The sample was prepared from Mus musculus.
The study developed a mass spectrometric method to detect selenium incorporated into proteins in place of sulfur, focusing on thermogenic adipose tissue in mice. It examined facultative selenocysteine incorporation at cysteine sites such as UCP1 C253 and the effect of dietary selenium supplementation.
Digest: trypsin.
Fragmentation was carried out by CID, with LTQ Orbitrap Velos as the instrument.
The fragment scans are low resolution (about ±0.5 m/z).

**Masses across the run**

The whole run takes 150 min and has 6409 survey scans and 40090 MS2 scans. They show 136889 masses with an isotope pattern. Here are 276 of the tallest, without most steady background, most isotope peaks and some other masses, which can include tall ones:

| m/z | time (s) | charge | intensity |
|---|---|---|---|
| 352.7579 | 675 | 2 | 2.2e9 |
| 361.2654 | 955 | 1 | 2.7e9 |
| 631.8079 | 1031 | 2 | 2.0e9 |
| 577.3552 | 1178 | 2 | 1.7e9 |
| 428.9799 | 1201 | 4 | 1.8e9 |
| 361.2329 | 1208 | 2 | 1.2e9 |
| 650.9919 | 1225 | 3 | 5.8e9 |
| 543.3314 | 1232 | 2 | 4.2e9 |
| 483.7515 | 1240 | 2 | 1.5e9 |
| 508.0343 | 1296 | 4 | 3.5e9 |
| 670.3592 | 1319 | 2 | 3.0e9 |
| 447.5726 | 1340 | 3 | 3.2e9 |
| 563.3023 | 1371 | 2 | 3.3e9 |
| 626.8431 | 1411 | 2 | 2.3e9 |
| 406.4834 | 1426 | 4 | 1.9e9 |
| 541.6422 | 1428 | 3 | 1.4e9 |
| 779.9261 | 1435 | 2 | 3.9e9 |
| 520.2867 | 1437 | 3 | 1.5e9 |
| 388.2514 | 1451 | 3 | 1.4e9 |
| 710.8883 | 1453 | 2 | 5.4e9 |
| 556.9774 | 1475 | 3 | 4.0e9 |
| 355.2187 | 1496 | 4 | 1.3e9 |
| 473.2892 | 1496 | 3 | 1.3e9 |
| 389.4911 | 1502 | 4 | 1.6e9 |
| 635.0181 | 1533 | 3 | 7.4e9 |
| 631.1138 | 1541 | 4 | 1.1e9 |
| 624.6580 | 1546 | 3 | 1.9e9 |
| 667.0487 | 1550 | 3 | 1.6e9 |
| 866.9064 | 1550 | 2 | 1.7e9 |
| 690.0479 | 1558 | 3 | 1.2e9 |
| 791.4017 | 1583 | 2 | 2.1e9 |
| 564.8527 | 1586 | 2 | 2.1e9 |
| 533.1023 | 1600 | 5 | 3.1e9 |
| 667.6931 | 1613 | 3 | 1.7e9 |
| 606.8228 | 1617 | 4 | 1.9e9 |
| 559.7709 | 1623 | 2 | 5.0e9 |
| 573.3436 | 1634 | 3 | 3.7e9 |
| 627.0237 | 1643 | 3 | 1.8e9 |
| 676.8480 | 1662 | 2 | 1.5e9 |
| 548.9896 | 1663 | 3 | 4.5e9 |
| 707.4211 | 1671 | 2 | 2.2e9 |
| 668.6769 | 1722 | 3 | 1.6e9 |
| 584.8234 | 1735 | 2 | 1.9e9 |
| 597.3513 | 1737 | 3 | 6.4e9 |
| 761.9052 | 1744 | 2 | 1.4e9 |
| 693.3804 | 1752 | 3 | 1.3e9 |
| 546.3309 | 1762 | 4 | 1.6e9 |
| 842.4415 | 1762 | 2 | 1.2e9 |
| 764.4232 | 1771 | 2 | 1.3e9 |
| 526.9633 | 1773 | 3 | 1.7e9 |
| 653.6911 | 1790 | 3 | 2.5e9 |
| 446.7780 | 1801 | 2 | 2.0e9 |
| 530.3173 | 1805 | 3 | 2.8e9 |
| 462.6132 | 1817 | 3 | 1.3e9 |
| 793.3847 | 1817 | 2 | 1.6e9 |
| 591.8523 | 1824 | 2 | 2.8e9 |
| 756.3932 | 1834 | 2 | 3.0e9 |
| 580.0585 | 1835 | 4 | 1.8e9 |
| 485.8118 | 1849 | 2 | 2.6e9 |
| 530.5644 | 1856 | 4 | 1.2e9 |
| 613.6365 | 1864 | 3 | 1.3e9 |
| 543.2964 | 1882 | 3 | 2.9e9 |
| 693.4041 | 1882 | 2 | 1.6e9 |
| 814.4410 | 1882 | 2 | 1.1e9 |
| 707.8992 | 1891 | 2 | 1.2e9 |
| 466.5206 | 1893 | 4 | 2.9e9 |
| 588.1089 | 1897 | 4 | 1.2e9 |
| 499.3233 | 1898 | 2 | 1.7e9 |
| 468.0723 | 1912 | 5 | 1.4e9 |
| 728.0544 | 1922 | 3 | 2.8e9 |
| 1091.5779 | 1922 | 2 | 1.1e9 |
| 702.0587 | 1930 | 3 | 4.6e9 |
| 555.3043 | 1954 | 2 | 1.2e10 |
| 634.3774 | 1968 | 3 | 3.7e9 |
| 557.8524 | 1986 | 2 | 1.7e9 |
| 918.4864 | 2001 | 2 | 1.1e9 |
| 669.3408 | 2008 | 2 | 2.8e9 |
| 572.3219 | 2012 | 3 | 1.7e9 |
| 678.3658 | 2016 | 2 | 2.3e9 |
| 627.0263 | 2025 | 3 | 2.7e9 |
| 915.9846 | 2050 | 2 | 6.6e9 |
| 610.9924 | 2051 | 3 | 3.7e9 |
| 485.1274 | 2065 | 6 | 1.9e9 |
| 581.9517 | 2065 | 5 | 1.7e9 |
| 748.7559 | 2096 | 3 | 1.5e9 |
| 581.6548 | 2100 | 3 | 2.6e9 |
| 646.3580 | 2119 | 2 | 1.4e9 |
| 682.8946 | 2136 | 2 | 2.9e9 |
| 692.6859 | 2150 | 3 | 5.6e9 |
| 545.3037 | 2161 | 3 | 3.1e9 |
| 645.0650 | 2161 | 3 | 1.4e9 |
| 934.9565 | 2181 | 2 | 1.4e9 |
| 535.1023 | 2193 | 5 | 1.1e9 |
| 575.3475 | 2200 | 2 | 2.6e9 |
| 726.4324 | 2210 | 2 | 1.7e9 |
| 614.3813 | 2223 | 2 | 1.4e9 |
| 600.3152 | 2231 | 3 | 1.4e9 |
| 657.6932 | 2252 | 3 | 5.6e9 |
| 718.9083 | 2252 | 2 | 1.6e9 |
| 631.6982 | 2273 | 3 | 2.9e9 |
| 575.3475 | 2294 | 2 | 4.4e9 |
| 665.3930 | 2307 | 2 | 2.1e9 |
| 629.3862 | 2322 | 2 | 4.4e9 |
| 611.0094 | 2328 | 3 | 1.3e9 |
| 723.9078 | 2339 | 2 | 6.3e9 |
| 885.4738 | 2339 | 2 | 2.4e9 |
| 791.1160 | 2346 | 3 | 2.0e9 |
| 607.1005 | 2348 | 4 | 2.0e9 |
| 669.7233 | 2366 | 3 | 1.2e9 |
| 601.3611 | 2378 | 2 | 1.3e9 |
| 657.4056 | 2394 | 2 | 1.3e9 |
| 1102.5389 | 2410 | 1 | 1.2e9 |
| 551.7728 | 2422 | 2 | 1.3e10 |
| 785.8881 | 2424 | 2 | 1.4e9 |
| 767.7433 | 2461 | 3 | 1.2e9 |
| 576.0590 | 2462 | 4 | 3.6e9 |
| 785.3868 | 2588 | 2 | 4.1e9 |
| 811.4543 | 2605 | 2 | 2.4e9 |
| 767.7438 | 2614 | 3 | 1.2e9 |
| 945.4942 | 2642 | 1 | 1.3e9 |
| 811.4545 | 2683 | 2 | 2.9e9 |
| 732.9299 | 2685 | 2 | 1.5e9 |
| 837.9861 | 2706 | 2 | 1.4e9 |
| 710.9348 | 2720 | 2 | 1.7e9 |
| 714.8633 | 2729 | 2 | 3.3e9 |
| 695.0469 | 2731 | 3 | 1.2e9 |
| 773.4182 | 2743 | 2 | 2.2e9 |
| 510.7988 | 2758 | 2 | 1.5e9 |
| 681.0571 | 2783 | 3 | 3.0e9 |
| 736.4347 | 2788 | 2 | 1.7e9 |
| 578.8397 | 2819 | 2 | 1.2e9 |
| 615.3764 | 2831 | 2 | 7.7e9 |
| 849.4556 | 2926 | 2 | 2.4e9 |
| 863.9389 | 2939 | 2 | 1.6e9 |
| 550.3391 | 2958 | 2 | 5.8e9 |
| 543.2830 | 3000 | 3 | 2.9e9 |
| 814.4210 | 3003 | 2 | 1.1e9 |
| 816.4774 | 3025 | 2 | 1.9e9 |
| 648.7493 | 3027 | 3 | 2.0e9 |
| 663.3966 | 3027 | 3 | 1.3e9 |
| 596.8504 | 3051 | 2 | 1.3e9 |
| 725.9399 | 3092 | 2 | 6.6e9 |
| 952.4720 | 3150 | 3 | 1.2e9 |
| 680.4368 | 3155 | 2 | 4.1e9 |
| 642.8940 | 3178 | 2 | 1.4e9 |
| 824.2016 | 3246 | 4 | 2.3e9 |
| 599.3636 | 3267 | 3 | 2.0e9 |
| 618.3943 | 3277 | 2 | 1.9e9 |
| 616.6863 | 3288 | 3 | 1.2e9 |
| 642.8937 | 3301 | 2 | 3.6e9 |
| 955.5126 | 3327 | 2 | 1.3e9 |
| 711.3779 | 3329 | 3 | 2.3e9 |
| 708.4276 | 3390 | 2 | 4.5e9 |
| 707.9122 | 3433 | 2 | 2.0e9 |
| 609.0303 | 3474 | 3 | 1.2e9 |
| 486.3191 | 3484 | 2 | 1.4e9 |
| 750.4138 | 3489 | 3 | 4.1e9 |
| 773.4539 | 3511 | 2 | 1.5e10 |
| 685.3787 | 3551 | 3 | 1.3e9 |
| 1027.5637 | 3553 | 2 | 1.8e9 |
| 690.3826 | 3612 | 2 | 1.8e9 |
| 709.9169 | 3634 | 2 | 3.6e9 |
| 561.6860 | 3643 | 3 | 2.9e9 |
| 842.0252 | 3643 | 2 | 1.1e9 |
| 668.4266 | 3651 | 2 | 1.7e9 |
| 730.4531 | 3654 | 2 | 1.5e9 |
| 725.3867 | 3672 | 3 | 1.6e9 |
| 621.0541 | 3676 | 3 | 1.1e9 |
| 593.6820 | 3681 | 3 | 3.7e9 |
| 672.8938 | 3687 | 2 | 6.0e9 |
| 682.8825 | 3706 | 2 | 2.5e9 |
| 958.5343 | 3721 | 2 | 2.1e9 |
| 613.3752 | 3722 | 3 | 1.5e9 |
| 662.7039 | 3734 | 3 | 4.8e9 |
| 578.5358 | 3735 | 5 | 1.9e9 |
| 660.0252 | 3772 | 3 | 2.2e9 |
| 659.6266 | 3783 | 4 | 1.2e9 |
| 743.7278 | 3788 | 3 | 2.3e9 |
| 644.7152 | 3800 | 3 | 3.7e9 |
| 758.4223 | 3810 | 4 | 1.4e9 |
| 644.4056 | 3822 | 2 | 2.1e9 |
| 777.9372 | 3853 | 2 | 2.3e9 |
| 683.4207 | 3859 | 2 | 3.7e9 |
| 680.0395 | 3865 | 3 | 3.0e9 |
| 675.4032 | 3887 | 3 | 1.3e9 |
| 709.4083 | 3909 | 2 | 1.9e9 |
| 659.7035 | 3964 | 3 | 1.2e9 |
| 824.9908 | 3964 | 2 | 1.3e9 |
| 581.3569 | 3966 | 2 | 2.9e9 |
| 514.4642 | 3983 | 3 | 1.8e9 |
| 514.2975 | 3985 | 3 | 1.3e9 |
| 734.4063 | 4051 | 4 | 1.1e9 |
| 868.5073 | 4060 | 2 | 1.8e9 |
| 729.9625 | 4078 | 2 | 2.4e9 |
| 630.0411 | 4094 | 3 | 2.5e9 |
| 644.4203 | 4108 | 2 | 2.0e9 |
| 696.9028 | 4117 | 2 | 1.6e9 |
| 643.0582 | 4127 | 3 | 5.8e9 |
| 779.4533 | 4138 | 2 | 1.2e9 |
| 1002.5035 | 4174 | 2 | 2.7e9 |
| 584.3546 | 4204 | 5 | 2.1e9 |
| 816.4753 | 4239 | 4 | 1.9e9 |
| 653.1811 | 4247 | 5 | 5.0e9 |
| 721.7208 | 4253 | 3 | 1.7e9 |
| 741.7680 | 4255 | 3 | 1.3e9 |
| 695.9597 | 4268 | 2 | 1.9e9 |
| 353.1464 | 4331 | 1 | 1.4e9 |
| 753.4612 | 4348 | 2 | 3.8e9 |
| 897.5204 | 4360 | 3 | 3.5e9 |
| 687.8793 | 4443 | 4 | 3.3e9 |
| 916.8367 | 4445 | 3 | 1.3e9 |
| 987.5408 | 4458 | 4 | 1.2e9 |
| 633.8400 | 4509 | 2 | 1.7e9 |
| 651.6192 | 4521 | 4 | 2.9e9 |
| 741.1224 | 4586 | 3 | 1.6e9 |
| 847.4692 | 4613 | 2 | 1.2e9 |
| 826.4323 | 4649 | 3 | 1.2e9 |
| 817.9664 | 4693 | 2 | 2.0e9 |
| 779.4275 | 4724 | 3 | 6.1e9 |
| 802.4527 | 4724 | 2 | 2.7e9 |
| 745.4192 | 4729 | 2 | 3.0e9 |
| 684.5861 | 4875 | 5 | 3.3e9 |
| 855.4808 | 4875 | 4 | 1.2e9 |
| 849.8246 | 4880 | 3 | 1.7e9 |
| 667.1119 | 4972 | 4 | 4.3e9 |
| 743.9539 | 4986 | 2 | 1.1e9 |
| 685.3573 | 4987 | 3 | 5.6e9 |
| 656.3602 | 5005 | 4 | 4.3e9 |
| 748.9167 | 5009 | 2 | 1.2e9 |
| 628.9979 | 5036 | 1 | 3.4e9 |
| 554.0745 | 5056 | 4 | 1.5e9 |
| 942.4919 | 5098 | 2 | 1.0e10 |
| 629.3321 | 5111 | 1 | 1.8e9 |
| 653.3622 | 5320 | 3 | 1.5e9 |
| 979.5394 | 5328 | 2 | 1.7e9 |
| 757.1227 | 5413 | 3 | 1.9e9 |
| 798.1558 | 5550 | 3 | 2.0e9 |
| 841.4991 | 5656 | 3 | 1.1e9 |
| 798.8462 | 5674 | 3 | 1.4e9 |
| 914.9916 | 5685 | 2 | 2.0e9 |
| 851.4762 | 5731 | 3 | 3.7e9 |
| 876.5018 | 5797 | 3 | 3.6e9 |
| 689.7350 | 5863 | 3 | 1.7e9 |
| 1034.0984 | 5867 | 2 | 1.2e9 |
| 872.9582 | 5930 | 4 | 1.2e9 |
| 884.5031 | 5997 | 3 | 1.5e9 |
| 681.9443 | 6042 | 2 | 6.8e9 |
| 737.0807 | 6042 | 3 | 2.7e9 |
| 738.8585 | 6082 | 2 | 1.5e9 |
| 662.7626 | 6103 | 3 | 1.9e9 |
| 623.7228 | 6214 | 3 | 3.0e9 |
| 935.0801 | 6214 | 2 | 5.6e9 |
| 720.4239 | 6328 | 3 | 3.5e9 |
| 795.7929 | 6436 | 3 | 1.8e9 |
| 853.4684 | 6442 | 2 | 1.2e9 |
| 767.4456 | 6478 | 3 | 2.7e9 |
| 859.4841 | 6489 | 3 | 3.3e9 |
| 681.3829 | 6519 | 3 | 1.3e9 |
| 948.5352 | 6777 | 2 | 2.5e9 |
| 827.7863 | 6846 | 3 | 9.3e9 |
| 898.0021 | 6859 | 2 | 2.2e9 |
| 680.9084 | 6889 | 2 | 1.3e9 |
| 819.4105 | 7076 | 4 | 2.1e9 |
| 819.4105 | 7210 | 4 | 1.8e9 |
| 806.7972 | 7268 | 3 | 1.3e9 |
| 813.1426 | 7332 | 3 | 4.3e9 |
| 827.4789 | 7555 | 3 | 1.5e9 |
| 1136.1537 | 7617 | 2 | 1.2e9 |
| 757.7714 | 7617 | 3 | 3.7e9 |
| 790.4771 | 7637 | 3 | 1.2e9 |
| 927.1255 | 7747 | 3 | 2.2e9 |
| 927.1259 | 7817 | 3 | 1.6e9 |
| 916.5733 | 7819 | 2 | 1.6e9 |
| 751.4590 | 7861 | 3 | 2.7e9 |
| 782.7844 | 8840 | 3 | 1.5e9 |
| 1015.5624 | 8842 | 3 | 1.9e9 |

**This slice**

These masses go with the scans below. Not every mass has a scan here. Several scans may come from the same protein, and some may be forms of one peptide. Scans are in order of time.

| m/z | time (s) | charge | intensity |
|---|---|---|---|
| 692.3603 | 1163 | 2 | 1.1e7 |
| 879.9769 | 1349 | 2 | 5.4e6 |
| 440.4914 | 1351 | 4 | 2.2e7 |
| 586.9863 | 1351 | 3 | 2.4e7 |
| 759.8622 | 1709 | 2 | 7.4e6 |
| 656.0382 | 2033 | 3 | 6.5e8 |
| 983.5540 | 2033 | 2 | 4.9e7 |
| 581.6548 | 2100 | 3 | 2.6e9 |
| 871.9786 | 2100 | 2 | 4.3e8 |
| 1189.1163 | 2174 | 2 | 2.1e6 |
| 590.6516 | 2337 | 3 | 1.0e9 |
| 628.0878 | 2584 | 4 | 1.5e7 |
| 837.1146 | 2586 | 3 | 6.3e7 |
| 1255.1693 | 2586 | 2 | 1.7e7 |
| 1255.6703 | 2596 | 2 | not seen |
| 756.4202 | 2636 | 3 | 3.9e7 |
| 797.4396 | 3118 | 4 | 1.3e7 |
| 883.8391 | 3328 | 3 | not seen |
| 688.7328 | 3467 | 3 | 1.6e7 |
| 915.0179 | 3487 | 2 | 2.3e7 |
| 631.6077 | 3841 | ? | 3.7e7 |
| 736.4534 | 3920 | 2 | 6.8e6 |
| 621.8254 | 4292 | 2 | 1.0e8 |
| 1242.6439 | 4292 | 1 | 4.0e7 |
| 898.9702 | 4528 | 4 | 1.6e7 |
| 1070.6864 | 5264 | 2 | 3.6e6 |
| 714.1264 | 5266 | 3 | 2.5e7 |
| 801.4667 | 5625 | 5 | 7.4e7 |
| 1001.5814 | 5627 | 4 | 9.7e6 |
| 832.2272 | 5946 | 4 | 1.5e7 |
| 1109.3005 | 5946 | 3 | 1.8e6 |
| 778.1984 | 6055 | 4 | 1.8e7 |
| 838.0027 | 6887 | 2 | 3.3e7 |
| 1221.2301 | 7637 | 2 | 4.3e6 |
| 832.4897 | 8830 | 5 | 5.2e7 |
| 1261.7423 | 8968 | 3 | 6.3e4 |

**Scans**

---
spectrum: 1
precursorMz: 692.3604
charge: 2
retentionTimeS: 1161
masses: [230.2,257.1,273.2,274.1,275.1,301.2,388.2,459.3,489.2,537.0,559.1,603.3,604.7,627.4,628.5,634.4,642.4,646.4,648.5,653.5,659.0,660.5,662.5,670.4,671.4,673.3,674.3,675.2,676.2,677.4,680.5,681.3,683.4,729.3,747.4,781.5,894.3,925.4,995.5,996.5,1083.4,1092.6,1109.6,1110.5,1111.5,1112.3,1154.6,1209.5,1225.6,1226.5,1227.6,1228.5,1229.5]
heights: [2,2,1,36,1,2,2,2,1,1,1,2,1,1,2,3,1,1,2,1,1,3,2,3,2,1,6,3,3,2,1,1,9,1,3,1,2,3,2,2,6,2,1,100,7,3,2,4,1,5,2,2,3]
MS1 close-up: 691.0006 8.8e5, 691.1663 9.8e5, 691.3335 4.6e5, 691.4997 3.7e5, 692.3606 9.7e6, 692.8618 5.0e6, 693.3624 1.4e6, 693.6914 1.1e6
Putative peptide: (tmt)-ASAGSGSFTDVR
Confidence: confident, 99%
From: Fibronectin (Fn1, P11276)
Explained peaks:
mz,ion
257.1,y2-NH3
274.1,y2
301.2,b1
388.2,b2
603.3,b5
660.5,b6
683.4,precursor-H2O++
747.4,b7
894.3,b8
925.4,y9
995.5,b9
1083.4,y11
1092.6,b10-H2O
1110.5,b10
1111.5,b10 13C
1209.5,b11

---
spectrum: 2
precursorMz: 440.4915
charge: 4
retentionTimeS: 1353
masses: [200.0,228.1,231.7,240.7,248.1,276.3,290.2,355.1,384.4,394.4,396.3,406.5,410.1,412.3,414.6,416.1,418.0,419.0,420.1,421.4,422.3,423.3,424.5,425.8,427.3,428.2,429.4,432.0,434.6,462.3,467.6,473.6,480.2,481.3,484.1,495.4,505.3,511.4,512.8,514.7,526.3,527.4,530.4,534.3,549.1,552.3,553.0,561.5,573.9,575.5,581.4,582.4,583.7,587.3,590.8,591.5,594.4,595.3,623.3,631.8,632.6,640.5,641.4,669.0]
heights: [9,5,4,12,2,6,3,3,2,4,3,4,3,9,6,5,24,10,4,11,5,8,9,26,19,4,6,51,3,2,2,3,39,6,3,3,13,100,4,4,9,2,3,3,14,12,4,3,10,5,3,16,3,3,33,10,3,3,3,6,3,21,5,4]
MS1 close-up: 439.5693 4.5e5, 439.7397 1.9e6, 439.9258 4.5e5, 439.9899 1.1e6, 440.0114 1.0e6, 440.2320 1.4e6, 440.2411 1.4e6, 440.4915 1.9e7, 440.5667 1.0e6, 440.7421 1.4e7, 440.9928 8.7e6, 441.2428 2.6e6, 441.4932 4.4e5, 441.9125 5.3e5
Putative peptide: (tmt)-NLLHVTDTGVGM(ox)TR
Confidence: confident, 99%
From: Endoplasmin (Hsp90b1, P08113)
Explained peaks:
mz,ion
240.7,y4++
276.3,y2
423.3,y3
480.2,y4
481.3,y4 13C
552.3,b3-H2O
590.8,b9++
640.5,b10++

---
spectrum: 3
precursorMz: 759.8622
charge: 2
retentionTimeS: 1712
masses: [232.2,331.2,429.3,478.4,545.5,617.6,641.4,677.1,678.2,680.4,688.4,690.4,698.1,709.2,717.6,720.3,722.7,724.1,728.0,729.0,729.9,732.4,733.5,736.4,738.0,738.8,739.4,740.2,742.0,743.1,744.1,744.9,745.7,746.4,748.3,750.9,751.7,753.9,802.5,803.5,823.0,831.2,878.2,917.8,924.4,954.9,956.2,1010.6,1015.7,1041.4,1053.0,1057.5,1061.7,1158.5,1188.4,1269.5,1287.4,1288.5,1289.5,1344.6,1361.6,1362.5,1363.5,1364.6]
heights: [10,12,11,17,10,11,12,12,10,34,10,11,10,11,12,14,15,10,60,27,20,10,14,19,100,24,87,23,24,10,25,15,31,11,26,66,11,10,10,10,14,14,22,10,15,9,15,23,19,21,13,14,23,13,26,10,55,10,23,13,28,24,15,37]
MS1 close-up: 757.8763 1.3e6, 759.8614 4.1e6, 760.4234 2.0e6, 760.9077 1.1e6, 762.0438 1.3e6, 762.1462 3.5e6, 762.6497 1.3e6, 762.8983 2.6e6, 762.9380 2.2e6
Putative peptide: (tmt)-TFYSC(nem)TTEGR
Confidence: confident, 99%
From: Fibronectin (Fn1, P11276)
Explained peaks:
mz,ion
232.2,y2
331.2,b1
641.4,b3
728.0,b4
729.0,b4 13C
750.9,precursor-H2O++
878.2,y7
956.2,b5
1041.4,y8
1057.5,b6
1158.5,b7
1188.4,y9
1269.5,b8-H2O
1287.4,b8
1288.5,b8 13C
1344.6,b9

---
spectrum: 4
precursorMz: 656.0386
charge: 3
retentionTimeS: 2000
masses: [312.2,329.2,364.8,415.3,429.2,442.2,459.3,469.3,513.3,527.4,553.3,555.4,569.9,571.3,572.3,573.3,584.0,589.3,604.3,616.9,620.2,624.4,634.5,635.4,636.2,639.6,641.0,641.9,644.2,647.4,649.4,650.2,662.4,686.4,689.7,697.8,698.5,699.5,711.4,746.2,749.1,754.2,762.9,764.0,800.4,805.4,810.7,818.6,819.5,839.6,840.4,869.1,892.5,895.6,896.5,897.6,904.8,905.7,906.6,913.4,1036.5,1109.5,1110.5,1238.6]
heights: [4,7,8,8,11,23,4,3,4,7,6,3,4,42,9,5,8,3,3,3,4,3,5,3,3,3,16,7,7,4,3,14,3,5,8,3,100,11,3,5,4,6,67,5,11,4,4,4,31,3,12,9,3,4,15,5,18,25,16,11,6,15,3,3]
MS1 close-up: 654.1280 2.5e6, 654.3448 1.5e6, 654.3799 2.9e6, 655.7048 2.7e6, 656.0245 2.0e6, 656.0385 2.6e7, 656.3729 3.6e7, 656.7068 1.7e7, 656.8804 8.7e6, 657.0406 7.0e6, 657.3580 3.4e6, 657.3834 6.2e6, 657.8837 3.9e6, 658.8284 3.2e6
Putative peptide: (tmt)-TQLREPVLNDELPGR
Confidence: confident, 99%
From: Flavin-containing monooxygenase 1 (Fmo1, P50285)
Explained peaks:
mz,ion
312.2,y3-NH3
329.2,y3
364.8,b4++
429.2,b5++
442.2,y4
459.3,b2
527.4,b7++
553.3,y5-H2O
571.3,y5
584.0,b8++
641.0,b9++
650.2,precursor-H2O+++
686.4,y6
697.8,y12++
698.5,b10++
711.4,b4-NH3
762.9,b11++
800.4,y7
818.6,y14++
819.5,b12++
840.4,b5-NH3
896.5,b14++
913.4,y8
1036.5,b7-NH3
1109.5,y10
1110.5,y10 13C
1238.6,y11

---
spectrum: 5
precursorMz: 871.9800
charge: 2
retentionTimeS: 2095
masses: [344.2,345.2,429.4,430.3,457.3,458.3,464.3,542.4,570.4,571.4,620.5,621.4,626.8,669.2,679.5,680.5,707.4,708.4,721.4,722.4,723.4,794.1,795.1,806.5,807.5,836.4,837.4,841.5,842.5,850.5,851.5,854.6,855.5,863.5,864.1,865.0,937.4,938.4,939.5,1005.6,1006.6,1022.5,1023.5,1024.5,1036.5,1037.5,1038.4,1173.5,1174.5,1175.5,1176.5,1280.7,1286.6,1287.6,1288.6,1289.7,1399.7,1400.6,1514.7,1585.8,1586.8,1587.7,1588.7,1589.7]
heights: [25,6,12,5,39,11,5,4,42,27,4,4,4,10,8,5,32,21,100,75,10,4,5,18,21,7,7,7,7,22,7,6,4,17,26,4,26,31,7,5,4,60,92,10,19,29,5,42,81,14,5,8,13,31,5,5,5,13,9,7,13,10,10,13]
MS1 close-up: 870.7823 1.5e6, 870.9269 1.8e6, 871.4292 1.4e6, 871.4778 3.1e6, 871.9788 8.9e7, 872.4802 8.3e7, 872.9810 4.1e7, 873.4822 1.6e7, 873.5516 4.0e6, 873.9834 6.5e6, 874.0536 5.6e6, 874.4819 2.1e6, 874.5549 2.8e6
Putative peptide: (tmt)-NLLHVTDTGVGMTR
Confidence: confident, 99%
From: Endoplasmin (Hsp90b1, P08113)
Explained peaks:
mz,ion
344.2,b1
429.4,a2
457.3,b2
458.3,b2 13C
464.3,y4
542.4,a3
570.4,b3
620.5,y6
679.5,a4
707.4,b4
721.4,y7
806.5,b5
836.4,y8
937.4,y9
1005.6,b7-NH3
1006.6,b7-NH3 13C
1022.5,b7
1036.5,y10
1173.5,y11
1286.6,y12
1399.7,y13

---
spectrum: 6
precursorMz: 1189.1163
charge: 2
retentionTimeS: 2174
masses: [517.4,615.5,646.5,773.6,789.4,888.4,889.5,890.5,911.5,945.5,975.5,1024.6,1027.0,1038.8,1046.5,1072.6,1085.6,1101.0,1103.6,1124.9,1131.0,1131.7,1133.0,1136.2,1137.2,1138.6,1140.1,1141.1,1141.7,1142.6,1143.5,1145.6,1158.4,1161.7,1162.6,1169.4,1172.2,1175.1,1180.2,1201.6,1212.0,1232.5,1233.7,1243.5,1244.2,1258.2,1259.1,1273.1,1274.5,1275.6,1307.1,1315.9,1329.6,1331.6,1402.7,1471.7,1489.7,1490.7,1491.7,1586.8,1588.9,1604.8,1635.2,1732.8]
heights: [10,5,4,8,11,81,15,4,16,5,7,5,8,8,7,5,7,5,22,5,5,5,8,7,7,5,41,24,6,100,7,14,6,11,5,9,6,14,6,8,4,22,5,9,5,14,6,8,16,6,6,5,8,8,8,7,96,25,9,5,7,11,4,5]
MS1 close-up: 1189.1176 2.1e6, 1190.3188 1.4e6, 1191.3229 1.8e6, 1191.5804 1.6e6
Putative peptide: (tmt)-SSLQQDGTVEQSVSSGLVNGR
Confidence: confident, 99%
From: MICAL-like protein 1 (Micall1, Q8BGT6)
Explained peaks:
mz,ion
517.4,b3
615.5,y6
773.6,b5
789.4,y8
888.4,y9 or b6
945.5,b7
975.5,y10
1046.5,b8
1085.6,y11-H2O
1103.6,y11
1145.6,b9
1180.2,precursor-H2O++
1232.5,y12
1233.7,y12 13C
1274.5,b10
1275.6,b10 13C
1331.6,y13
1402.7,b11
1489.7,y15 or b12
1586.8,y16-H2O
1588.9,b13
1604.8,y16
1732.8,y17

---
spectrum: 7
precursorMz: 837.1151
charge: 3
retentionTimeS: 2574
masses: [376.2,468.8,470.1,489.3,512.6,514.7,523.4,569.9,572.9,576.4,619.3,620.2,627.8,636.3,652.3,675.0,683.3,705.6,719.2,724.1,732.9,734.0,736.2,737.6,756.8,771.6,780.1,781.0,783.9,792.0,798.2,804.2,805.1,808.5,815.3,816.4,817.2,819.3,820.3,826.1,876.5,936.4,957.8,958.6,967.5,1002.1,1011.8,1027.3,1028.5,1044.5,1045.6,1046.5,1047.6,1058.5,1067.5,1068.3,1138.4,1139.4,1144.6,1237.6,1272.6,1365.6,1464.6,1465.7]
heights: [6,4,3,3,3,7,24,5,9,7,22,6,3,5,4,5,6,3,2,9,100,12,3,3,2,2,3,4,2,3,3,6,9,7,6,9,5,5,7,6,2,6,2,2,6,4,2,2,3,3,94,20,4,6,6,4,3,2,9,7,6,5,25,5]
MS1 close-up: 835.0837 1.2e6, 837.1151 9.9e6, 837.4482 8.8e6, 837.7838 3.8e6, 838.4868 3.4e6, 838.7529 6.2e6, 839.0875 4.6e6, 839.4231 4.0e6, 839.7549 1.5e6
Putative peptide: (tmt)-GSVYTAQSDVQVPENESIK(tmt)
Confidence: confident, 99%
From: Junctional adhesion molecule A (F11r, O88792)
Explained peaks:
mz,ion
376.2,y1
489.3,y2
523.4,y7++
569.9,b9++
572.9,y8++
576.4,y3
619.3,b10++
636.3,b4
683.3,b11++
724.1,b12-H2O++
732.9,b12++
808.5,b6
936.4,b7
967.5,b16++
1028.5,y7-NH3
1045.6,y7
1046.5,y7 13C
1058.5,b18-H2O++
1067.5,b18++
1144.6,y8
1237.6,b10
1272.6,y9
1365.6,b11
1464.6,b12
1465.7,b12 13C

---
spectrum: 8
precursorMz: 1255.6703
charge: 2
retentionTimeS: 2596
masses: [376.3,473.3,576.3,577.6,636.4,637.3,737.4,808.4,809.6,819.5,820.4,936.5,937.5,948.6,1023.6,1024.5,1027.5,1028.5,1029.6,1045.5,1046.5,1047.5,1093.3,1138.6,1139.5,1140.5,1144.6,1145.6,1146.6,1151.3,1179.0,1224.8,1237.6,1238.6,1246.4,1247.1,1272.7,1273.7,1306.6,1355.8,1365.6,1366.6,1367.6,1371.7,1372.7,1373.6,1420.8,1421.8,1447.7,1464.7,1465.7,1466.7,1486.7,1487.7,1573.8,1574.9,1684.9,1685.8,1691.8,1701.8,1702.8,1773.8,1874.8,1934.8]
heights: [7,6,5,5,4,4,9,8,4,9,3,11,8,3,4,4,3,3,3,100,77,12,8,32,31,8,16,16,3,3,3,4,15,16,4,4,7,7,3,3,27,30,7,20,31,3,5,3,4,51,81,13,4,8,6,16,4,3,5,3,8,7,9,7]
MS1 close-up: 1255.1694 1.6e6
Against scan 7, the neutral mass is about 1.00 Da heavier. Recurring here: that scan's b4, b6, b7, b10, y1, y3, y7 and y8.
Putative peptide: (tmt)-GSVYTAQSDVQ(deam)VPENESIK(tmt)
Confidence: tentative, 55%
Alternative assignments: (tmt)-GSVYTAQSDVQVPENESIK(tmt) with an M+1 precursor (doubtful, 20%); (tmt)-GSVYTAQ(deam)SDVQVPENESIK(tmt) (doubtful, 10%)
Either deamidation, or the instrument picked a heavier isotope.
From: Junctional adhesion molecule A (F11r, O88792)
Explained peaks for the leading candidate:
mz,ion
376.3,y1
473.3,b3
576.3,y3
636.4,b4
737.4,b5
808.4,b6
809.6,b6 13C
819.5,y5
820.4,y5 13C
936.5,b7
937.5,b7 13C
948.6,y6
1023.6,b8
1027.5,y7-H2O
1045.5,y7
1046.5,y7 13C
1138.6,b9
1144.6,y8
1237.6,b10
1355.8,y10-NH3
1366.6,b11
1367.6,b11 13C
1372.7,y10
1373.6,y10 13C
1447.7,b12-H2O
1465.7,b12
1466.7,b12 13C
1487.7,y11
1574.9,y12
1684.9,y13-H2O
1691.8,b14
1702.8,y13
1773.8,y14
1874.8,y15
1934.8,b16

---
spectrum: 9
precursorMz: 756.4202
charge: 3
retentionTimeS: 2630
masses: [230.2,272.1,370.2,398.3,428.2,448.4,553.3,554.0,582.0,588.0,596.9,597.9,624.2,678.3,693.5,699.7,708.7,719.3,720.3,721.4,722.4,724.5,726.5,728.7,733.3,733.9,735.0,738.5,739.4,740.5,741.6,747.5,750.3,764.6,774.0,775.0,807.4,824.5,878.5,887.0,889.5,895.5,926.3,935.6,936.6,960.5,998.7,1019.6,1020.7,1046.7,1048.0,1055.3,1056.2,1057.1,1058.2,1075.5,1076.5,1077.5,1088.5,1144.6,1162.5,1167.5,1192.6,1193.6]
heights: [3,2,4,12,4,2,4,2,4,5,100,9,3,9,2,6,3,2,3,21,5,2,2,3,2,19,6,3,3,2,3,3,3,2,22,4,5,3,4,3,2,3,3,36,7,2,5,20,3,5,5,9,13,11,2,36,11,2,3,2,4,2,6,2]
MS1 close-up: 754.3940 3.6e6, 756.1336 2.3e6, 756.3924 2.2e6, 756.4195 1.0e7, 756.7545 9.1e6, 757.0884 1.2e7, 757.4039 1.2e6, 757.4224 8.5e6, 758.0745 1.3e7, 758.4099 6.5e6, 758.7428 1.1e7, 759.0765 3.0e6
Putative peptide: (tmt)-PAPPEPAADSPLAGPLERPR
Confidence: confident, 99%
From: InaF motif containing 2 (Inafm2, A0A1L1STD6)
Explained peaks:
mz,ion
272.1,y2
370.2,a2
398.3,b2
428.2,y3
596.9,y11++
678.3,b12-H2O++ or b12-NH3++
721.4,b5
774.0,y15++
807.4,y7-NH3
824.5,y7
887.0,y17++
889.5,b7
895.5,y8
935.6,y18++
960.5,b8
1075.5,b9
1076.5,b9 13C
1144.6,b10-H2O
1162.5,b10
1192.6,y11
1193.6,y11 13C

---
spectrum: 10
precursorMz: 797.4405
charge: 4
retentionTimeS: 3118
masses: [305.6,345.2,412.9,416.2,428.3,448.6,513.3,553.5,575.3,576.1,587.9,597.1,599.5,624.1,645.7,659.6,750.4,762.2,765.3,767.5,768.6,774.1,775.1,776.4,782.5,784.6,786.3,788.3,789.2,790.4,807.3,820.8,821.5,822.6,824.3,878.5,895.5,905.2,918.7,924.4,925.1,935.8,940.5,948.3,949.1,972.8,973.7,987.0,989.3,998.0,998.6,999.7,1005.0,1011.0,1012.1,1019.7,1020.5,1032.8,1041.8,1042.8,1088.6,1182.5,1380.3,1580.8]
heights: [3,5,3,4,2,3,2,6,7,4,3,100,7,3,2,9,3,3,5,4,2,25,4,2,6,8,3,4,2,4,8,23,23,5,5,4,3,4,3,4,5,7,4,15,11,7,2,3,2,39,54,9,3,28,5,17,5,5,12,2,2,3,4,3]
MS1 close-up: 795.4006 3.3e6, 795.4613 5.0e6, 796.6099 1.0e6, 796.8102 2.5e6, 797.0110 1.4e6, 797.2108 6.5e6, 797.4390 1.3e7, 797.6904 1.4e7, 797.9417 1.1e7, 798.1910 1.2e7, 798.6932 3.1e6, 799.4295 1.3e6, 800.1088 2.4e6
Compared with scan 9, the neutral mass is about 919.49 Da heavier. Shared peaks include scan 9's y3, y8, y11++ and y15++.
Putative peptide: (tmt)-DAPPLQAARPAPPEPAADSPLAGPLERPR
Confidence: confident, 99%
From: InaF motif containing 2 (Inafm2, A0A1L1STD6)
Explained peaks:
mz,ion
345.2,b1
412.9,y7++
416.2,b2
428.3,y3
513.3,b3
575.3,b9++
597.1,y11++
659.6,b11++
767.5,y6
768.6,y6 13C
774.1,y15++
807.3,y7-NH3
820.8,b14++
895.5,y8
905.2,b16++
940.5,b17++
948.3,y28+++
998.0,b18++
1019.7,y20++
1041.8,b19++
1380.3,b26++

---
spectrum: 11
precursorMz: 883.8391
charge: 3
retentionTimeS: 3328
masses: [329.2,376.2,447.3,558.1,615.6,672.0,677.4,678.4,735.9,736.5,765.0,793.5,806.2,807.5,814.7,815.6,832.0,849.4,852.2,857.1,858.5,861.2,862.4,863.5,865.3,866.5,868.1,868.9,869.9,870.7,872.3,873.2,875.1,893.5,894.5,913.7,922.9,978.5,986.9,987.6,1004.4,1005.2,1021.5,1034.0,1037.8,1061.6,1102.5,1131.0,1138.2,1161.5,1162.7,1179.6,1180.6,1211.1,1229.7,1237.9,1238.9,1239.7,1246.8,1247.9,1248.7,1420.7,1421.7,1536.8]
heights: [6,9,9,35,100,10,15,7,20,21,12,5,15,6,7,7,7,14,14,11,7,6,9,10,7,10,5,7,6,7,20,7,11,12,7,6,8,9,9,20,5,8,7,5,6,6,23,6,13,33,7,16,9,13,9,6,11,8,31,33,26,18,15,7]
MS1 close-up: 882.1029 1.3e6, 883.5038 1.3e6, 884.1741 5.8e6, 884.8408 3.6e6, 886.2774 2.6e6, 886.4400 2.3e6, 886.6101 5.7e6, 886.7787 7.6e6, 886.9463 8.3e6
Putative peptide: (tmt)-VSLLK(tmt)DDLQGTQSETEAK(tmt)
Confidence: confident, 99%
From: Sarcolemmal membrane-associated protein (Slmap, Q3URD3)
Explained peaks:
mz,ion
329.2,b1
376.2,y1
447.3,y2
558.1,b6++
615.6,b7++
672.0,b8++
677.4,y4
678.4,y4 13C
735.9,b9++
893.5,y6
894.5,y6 13C
978.5,b14-NH3++ or b14-H2O++
986.9,b14++
1021.5,y7
1037.8,b15++
1102.5,b16++
1161.5,y17++
1179.6,y9
1180.6,y9 13C
1229.7,b7
1420.7,y11
1421.7,y11 13C

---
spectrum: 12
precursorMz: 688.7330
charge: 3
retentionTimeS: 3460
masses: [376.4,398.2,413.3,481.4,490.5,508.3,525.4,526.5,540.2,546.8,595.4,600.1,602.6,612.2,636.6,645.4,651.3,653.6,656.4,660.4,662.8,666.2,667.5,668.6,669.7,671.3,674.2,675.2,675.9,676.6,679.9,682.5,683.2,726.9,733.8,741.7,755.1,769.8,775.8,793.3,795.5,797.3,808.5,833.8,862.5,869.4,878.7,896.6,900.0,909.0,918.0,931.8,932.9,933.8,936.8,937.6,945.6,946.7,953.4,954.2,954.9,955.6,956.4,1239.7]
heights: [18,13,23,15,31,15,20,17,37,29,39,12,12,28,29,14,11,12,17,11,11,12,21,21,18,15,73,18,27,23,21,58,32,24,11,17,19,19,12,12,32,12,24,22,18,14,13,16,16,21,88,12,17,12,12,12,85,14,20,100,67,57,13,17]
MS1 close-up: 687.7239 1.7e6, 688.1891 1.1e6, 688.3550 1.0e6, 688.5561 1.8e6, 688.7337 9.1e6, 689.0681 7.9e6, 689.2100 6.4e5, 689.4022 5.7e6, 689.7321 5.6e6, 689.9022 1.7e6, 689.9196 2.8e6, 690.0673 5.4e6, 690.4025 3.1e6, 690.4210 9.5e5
Putative peptide: (tmt)-PAQGVITTLENVSPPRR
Confidence: confident, 99%
From: Fibronectin (Fn1, P11276)
Explained peaks:
mz,ion
398.2,b2
413.3,y7++
490.5,b8-H2O++
508.3,b3-H2O or y4-NH3
525.4,y4
612.2,y5
682.5,b5
726.9,b12++
741.7,y13++
769.8,y14++
795.5,b6
808.5,y7-NH3
869.4,y16++
896.6,b7
945.6,b16++
1239.7,b10

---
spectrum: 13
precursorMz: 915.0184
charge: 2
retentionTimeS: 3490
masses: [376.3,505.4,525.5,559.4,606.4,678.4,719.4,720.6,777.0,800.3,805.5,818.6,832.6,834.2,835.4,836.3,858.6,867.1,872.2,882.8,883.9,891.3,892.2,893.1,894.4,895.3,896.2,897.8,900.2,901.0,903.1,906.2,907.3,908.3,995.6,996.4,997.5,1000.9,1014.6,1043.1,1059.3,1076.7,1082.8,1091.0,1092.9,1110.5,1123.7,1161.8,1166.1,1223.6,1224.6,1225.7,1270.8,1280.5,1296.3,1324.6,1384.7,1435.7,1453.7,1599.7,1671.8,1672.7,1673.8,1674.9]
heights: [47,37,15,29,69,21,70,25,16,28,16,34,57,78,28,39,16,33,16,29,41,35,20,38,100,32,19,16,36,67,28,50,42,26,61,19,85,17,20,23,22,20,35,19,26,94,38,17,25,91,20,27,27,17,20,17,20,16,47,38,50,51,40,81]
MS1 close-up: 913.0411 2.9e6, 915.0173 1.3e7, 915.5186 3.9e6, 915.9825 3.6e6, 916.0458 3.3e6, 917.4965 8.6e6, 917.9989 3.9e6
Putative peptide: (tmt)-RGELFDYLTEK(tmt)
Confidence: confident, 98%
From: Phosphorylase b kinase gamma catalytic chain, skeletal muscle/heart isoform (Phkg1, P07934)
Explained peaks:
mz,ion
376.3,y1
505.4,y2
606.4,y3
719.4,y4
720.6,y4 13C
832.6,b5
906.2,precursor-H2O++
997.5,y6
1110.5,b7
1223.6,b8
1224.6,b8 13C
1324.6,b9
1435.7,b10-H2O
1453.7,b10

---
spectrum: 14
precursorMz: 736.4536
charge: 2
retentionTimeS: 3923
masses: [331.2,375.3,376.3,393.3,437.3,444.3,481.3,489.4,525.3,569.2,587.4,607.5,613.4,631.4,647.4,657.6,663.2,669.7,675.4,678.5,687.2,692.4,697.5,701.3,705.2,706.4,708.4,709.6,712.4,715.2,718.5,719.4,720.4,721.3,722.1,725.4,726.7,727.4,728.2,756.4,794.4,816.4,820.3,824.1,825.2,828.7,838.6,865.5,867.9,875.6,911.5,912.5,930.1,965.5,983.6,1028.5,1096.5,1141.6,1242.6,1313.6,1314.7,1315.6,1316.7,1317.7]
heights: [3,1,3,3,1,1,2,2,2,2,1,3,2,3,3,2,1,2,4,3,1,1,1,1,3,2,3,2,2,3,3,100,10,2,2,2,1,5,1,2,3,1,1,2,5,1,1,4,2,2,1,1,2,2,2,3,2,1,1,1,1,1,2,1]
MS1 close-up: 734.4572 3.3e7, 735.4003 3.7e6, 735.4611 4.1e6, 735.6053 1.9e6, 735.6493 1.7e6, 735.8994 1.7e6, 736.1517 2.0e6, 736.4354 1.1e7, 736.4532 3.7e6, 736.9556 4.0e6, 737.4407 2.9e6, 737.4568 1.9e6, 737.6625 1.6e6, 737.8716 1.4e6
Putative peptide: (tmt)-TLYAFSAIK(tmt)
Confidence: confident, 99%
From: Protein DOP1A (Dop1a, Q8BL99)
Explained peaks:
mz,ion
331.2,b1
376.3,y1
607.5,b3
647.4,y4
678.5,b4
727.4,precursor-H2O++
794.4,y5
865.5,y6
1028.5,y7
1096.5,b8

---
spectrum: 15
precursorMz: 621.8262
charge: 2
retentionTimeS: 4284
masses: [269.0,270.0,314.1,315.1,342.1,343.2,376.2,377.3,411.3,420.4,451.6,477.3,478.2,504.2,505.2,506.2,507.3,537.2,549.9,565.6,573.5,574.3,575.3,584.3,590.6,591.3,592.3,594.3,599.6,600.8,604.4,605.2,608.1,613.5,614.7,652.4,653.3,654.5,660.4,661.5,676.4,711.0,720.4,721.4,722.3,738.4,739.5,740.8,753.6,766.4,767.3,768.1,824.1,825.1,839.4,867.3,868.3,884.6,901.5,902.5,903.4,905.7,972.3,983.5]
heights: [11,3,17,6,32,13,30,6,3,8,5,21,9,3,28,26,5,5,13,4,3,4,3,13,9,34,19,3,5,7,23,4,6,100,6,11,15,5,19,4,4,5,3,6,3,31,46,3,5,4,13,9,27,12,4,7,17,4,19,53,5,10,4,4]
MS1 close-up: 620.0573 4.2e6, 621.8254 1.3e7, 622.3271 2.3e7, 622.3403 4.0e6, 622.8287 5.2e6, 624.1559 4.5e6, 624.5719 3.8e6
Putative peptide: C(nem)IYFNTK(tmt)
Confidence: confident, 98%
From: Flavin-containing monooxygenase 1 (Fmo1, P50285)
Explained peaks:
mz,ion
314.1,a2
342.1,b2
376.2,y1
377.3,y1 13C
477.3,y2
505.2,b3
574.3,y3-NH3
591.3,y3
652.4,b4
720.4,y4-H2O
721.4,y4-NH3
722.3,y4-NH3 13C
738.4,y4
766.4,b5
867.3,b6
901.5,y5

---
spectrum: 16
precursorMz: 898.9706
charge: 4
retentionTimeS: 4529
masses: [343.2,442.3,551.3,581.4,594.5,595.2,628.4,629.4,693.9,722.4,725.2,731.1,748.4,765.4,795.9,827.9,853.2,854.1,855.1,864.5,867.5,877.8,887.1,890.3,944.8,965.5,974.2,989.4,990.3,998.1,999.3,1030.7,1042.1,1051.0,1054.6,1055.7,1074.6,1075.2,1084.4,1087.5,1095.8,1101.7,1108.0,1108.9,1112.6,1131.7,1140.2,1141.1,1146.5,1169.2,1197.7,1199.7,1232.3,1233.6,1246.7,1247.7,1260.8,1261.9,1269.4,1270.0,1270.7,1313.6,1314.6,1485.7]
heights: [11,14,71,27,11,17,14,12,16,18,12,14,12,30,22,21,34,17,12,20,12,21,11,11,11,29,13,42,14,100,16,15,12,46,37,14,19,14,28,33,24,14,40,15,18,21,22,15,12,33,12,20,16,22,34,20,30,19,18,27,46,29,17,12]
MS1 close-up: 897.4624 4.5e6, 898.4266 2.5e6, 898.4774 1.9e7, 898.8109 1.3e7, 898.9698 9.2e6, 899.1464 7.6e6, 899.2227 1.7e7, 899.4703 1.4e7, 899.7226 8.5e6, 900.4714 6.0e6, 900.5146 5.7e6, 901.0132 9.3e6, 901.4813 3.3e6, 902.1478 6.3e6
Putative peptide: (tmt)-QK(tmt)TGLDSPTGFDSSDITANSFTVHWVAPR
Confidence: confident, 99%
From: Fibronectin (Fn1, P11276)
Explained peaks:
mz,ion
343.2,y3
442.3,y4
551.3,b6++
628.4,y5
693.9,b9++
722.4,b10++
748.4,y6-NH3
765.4,y6
795.9,b11++
864.5,y7
944.8,y17++
965.5,y8
998.1,b15++
1054.6,b16++
1101.7,b6
1108.0,b27+++
1112.6,y9
1131.7,b18-H2O++
1197.7,b19++
1199.7,y10
1232.3,b20-H2O++
1246.7,y23++
1313.6,y11
1485.7,y13

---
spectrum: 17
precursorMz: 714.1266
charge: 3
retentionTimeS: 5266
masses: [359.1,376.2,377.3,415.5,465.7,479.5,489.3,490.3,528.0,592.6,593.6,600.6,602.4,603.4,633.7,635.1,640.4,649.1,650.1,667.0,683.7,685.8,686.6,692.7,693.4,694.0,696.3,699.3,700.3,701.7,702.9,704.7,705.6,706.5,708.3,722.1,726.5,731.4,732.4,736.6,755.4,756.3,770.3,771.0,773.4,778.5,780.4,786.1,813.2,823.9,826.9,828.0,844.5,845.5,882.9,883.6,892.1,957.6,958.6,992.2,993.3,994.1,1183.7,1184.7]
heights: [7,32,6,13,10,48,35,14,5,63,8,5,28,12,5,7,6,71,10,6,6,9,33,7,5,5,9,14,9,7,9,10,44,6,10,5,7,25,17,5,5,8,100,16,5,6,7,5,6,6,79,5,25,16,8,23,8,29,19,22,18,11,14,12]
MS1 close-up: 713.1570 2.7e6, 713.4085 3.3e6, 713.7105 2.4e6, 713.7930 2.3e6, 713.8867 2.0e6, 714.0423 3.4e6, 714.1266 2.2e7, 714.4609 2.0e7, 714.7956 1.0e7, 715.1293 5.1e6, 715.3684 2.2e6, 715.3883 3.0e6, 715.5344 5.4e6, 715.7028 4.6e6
Putative peptide: (tmt)-EK(tmt)IQPEILELIK(tmt)
Confidence: confident, 99%
From: Engulfment and cell motility protein 2 (Elmo2, Q8BHL5) (or a close relative)
Explained peaks:
mz,ion
359.1,b1
376.2,y1
377.3,y1 13C
415.5,b3++
479.5,y6++ or b4++
489.3,y2
490.3,y2 13C
592.6,y8++ or b6++
602.4,y3
603.4,y3 13C
649.1,b7++
705.6,b8++
708.3,precursor-H2O+++
731.4,y4
770.3,b9++
826.9,b10++
844.5,y5
845.5,y5 13C
957.6,b4 or y6
1183.7,y8 or b6

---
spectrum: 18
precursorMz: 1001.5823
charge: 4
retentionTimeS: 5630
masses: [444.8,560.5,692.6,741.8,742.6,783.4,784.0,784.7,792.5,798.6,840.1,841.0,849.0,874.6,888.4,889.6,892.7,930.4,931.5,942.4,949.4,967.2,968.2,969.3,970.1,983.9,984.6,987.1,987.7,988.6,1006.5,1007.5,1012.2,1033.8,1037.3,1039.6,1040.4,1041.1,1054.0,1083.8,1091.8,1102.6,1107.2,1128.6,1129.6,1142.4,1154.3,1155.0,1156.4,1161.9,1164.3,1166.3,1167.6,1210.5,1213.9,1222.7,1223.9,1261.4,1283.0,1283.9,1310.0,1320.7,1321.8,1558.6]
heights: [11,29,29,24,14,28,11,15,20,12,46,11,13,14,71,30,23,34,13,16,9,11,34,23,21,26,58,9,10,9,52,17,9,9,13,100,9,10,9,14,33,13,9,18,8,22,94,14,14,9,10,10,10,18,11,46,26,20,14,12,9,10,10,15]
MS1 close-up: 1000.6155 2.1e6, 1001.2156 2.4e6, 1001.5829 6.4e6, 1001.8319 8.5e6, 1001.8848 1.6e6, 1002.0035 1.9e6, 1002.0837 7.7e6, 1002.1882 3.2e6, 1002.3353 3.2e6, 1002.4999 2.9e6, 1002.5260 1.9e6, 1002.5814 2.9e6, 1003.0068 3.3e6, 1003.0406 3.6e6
Putative peptide: (tmt)-K(tmt)TDELPQLVTLPHPNLHGPEILDVPSTVQK(tmt)
Confidence: confident, 99%
From: Fibronectin (Fn1, P11276)
Explained peaks:
mz,ion
444.8,y6++
692.6,b8++
849.0,b11++
888.4,y6
889.6,y6 13C
892.7,b20+++
930.4,b21+++
968.2,b22+++
987.1,y25+++
987.7,y7
1006.5,b23+++
1037.3,y17++
1039.6,b24+++
1102.6,y8
1154.3,y19++
1167.6,b28+++
1261.4,y21++
1558.6,b24++

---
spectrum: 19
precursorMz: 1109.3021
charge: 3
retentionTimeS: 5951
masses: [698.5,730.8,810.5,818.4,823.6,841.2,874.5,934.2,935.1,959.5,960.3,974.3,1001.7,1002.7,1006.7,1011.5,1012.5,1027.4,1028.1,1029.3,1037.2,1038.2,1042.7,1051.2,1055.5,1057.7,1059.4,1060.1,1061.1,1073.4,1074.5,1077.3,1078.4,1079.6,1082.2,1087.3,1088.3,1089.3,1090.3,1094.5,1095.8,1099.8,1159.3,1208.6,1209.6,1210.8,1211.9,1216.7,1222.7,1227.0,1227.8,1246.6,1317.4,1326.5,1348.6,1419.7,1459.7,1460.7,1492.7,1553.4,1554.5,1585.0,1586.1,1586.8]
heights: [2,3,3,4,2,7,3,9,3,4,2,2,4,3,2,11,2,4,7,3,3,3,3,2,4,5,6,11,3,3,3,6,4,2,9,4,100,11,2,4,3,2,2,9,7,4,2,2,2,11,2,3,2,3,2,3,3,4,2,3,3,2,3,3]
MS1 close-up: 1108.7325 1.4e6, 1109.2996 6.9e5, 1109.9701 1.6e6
Putative peptide: (tmt)-LGM(ox)IVDK(tmt)IDADK(tmt)DGFVTEGELK(tmt)
Confidence: fairly confident, 90%
From: a variant or close relative of Calumenin (Calu, O35887)
Explained peaks:
mz,ion
874.5,b6
934.2,y13++
1060.1,b13++
1088.3,b14++
1208.6,y9
1209.6,y9 13C
1227.0,y16++
1459.7,b9

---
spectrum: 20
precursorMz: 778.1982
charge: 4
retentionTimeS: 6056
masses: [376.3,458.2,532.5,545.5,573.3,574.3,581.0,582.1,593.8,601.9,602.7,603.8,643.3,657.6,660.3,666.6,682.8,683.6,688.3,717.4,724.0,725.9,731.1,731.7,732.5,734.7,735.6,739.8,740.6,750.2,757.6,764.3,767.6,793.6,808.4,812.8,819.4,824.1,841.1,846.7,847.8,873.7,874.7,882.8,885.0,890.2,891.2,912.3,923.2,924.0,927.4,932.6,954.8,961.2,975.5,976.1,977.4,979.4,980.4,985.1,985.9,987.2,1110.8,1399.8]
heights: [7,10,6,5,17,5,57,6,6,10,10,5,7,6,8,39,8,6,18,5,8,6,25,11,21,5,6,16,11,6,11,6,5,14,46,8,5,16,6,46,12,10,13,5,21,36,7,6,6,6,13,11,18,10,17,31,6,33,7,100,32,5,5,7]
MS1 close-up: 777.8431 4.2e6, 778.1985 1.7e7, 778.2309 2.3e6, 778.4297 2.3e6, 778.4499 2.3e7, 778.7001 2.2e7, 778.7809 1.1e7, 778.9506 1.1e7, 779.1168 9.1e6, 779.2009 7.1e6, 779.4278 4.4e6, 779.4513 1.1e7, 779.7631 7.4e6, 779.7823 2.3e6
Putative peptide: (tmt)-IDDDK(tmt)DGFVTVDELK(tmt)GWIK(tmt)
Confidence: confident, 99%
From: Calumenin (Calu, O35887)
Explained peaks:
mz,ion
376.3,y1
458.2,b2
573.3,b3
574.3,b3 13C
581.0,b6++
601.9,y6++
660.3,a4
666.6,y7++
682.8,b8++
688.3,b4
732.5,y4 or b9++
793.6,b15+++
808.4,y15+++
812.8,b16+++
846.7,y16+++
873.7,y11++
874.7,b17+++
885.0,y17+++
890.2,b12++
954.8,b13++
975.5,y13++

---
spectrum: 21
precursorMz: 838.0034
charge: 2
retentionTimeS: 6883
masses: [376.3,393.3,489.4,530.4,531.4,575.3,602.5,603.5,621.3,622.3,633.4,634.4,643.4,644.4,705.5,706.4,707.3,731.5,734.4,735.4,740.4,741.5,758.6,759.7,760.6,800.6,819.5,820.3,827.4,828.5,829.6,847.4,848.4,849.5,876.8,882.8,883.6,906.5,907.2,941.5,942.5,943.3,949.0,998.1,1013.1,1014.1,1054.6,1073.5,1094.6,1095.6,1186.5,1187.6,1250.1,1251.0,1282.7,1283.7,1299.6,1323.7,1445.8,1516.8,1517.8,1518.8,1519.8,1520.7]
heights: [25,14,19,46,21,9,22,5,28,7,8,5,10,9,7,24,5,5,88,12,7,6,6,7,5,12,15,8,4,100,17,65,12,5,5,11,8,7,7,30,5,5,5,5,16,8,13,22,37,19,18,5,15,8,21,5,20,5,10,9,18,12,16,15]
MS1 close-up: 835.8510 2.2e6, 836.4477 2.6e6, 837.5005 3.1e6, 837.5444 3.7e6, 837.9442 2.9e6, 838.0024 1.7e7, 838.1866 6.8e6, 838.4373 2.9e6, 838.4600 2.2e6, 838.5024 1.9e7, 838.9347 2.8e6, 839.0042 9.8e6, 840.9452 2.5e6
Putative peptide: (tmt)-YC(nem)LLPEILK(tmt)
Confidence: confident, 99%
From: Phytanoyl-CoA dioxygenase, peroxisomal (Phyh, O35386)
Explained peaks:
mz,ion
376.3,y1
393.3,b1
489.4,y2
602.5,y3
603.5,y3 13C
621.3,b2
622.3,b2 13C
706.4,a3
731.5,y4
734.4,b3
735.4,b3 13C
819.5,a4
828.5,y5
829.6,y5 13C
847.4,b4
848.4,b4 13C
941.5,y6
942.5,y6 13C
1054.6,y7
1073.5,b6
1186.5,b7
1187.6,b7 13C
1282.7,y8
1283.7,y8 13C
1299.6,b8

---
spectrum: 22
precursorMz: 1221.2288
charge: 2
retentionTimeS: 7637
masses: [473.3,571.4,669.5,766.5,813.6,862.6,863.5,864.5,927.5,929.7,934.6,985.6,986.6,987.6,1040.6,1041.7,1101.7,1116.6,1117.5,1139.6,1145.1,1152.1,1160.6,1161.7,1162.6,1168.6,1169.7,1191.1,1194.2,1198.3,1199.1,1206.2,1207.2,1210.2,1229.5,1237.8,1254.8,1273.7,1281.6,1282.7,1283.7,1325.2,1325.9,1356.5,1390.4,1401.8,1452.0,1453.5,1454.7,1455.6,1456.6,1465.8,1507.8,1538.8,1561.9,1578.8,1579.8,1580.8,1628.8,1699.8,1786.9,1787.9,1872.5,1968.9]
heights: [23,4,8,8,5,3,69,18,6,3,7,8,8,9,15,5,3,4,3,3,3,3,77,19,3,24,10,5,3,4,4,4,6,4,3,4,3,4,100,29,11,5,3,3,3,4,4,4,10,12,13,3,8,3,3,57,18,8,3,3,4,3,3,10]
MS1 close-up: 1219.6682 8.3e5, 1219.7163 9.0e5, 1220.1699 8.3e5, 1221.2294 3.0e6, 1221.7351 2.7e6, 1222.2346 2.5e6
Putative peptide: (tmt)-LLDLENIQIPEAPPPVPK(tmt)
Confidence: confident, 99%
From: Engulfment and cell motility protein 2 (Elmo2, Q8BHL5)
Explained peaks:
mz,ion
473.3,y2
571.4,b3
669.5,y4
766.5,y5
813.6,b5
863.5,y6
864.5,y6 13C
927.5,b6
934.6,y7
1040.6,b7
1041.7,b7 13C
1160.6,y9
1161.7,y9 13C
1168.6,b8
1169.7,b8 13C
1273.7,y10
1281.6,b9
1282.7,b9 13C
1401.8,y11
1507.8,b11
1561.9,b12-NH3
1578.8,b12
1579.8,b12 13C
1628.8,y13
1968.9,b16 or y16-NH3

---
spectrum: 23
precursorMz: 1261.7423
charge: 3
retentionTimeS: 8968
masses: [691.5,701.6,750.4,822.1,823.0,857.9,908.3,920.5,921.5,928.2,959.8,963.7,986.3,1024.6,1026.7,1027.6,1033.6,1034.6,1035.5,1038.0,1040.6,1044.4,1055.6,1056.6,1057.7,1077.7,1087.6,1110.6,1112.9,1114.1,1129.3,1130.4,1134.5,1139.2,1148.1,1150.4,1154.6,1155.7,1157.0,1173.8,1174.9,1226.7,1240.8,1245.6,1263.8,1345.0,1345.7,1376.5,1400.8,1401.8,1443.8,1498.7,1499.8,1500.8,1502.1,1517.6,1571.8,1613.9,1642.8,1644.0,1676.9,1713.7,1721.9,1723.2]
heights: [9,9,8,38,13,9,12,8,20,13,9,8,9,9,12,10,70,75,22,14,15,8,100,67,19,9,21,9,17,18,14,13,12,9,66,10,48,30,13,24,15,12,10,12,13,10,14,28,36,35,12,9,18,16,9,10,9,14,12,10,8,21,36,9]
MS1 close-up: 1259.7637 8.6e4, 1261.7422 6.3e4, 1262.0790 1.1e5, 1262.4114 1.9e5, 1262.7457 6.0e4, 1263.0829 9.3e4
Putative peptide: (tmt)-LPPNVVAIPDVVQAATGADILVFVVPHQFIGK(tmt)
Confidence: fairly confident, 90%
From: Glycerol-3-phosphate dehydrogenase [NAD(+)], cytoplasmic (Gpd1, P13707)
Explained peaks:
mz,ion
750.4,b5
822.1,b14++
920.5,b7
1033.6,b8
1055.6,y7
1056.6,y7 13C
1154.6,y8
1155.7,y8 13C
1245.6,b10
1400.8,y10
1401.8,y10 13C
1443.8,b12
1499.8,y11
1500.8,y11 13C
1517.6,y27++
1571.8,b13
1642.8,b14
1644.0,b14 13C

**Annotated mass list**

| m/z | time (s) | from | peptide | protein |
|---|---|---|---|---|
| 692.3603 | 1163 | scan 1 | (tmt)-ASAGSGSFTDVR | Fn1 |
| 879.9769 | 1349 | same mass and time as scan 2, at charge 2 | (tmt)-NLLHVTDTGVGM(ox)TR | Hsp90b1 |
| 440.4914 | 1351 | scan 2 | (tmt)-NLLHVTDTGVGM(ox)TR | Hsp90b1 |
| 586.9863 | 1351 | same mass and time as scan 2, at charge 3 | (tmt)-NLLHVTDTGVGM(ox)TR | Hsp90b1 |
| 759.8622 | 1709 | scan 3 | (tmt)-TFYSC(nem)TTEGR | Fn1 |
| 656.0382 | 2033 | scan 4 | (tmt)-TQLREPVLNDELPGR | Fmo1 |
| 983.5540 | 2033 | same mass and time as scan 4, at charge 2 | (tmt)-TQLREPVLNDELPGR | Fmo1 |
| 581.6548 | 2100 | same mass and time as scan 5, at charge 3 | (tmt)-NLLHVTDTGVGMTR | Hsp90b1 |
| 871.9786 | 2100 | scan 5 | (tmt)-NLLHVTDTGVGMTR | Hsp90b1 |
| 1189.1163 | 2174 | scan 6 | (tmt)-SSLQQDGTVEQSVSSGLVNGR | Micall1 |
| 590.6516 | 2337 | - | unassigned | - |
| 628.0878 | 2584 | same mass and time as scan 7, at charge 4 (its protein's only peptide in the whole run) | (tmt)-GSVYTAQSDVQVPENESIK(tmt) | F11r (rests on one peptide) |
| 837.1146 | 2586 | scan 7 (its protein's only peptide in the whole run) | (tmt)-GSVYTAQSDVQVPENESIK(tmt) | F11r (rests on one peptide) |
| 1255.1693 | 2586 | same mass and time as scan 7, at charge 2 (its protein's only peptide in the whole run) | (tmt)-GSVYTAQSDVQVPENESIK(tmt) | F11r (rests on one peptide) |
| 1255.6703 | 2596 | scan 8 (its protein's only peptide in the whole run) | (tmt)-GSVYTAQSDVQ(deam)VPENESIK(tmt) (uncertain) | F11r (rests on one peptide) |
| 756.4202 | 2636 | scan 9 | (tmt)-PAPPEPAADSPLAGPLERPR | Inafm2 |
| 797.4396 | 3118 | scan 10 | (tmt)-DAPPLQAARPAPPEPAADSPLAGPLERPR | Inafm2 |
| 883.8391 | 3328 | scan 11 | (tmt)-VSLLK(tmt)DDLQGTQSETEAK(tmt) | Slmap |
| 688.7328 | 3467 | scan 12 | (tmt)-PAQGVITTLENVSPPRR | Fn1 |
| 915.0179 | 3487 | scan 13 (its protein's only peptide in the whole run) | (tmt)-RGELFDYLTEK(tmt) | Phkg1 (rests on one peptide) |
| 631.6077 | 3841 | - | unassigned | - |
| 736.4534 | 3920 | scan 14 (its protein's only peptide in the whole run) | (tmt)-TLYAFSAIK(tmt) | Dop1a (rests on one peptide) |
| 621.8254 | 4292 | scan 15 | C(nem)IYFNTK(tmt) | Fmo1 |
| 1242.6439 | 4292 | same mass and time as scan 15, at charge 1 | C(nem)IYFNTK(tmt) | Fmo1 |
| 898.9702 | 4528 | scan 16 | (tmt)-QK(tmt)TGLDSPTGFDSSDITANSFTVHWVAPR | Fn1 |
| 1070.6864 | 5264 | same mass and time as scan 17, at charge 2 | (tmt)-EK(tmt)IQPEILELIK(tmt) | Elmo2 (or a close relative) |
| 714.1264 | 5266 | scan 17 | (tmt)-EK(tmt)IQPEILELIK(tmt) | Elmo2 (or a close relative) |
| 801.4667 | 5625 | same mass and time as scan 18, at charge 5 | (tmt)-K(tmt)TDELPQLVTLPHPNLHGPEILDVPSTVQK(tmt) | Fn1 |
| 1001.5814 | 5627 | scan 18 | (tmt)-K(tmt)TDELPQLVTLPHPNLHGPEILDVPSTVQK(tmt) | Fn1 |
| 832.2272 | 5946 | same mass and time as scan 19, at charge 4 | (tmt)-LGM(ox)IVDK(tmt)IDADK(tmt)DGFVTEGELK(tmt) | a variant or close relative of Calu |
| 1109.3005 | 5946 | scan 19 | (tmt)-LGM(ox)IVDK(tmt)IDADK(tmt)DGFVTEGELK(tmt) | a variant or close relative of Calu |
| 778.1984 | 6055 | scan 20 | (tmt)-IDDDK(tmt)DGFVTVDELK(tmt)GWIK(tmt) | Calu |
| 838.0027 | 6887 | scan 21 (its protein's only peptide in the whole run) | (tmt)-YC(nem)LLPEILK(tmt) | Phyh (rests on one peptide) |
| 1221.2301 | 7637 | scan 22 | (tmt)-LLDLENIQIPEAPPPVPK(tmt) | Elmo2 |
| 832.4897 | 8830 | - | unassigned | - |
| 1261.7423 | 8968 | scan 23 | (tmt)-LPPNVVAIPDVVQAATGADILVFVVPHQFIGK(tmt) | Gpd1 |

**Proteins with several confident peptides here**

- Scans 1, 3, 12, 16 and 18: 5 peptides of Fibronectin (Fn1, P11276). These scans cover residues 279-290, 370-379, 1444-1472, 1893-1909 and 2080-2109 of its 2477 residues.
- Scans 4 and 15: 2 peptides of Flavin-containing monooxygenase 1 (Fmo1, P50285). These scans cover residues 103-109 and 277-291 of its 532 residues.
- Scans 9 and 10: 2 peptides of InaF motif containing 2 (Inafm2, A0A1L1STD6). These scans cover residues 108-136 of its 152 residues.
- Scans 17 and 22: 2 peptides of Engulfment and cell motility protein 2 (Elmo2, Q8BHL5). These scans cover residues 543-554 and 703-720 of its 732 residues. 1 of the peptides could also come from a close relative.
- Scans 19 and 20: 2 peptides of Calumenin (Calu, O35887) or of its close relatives.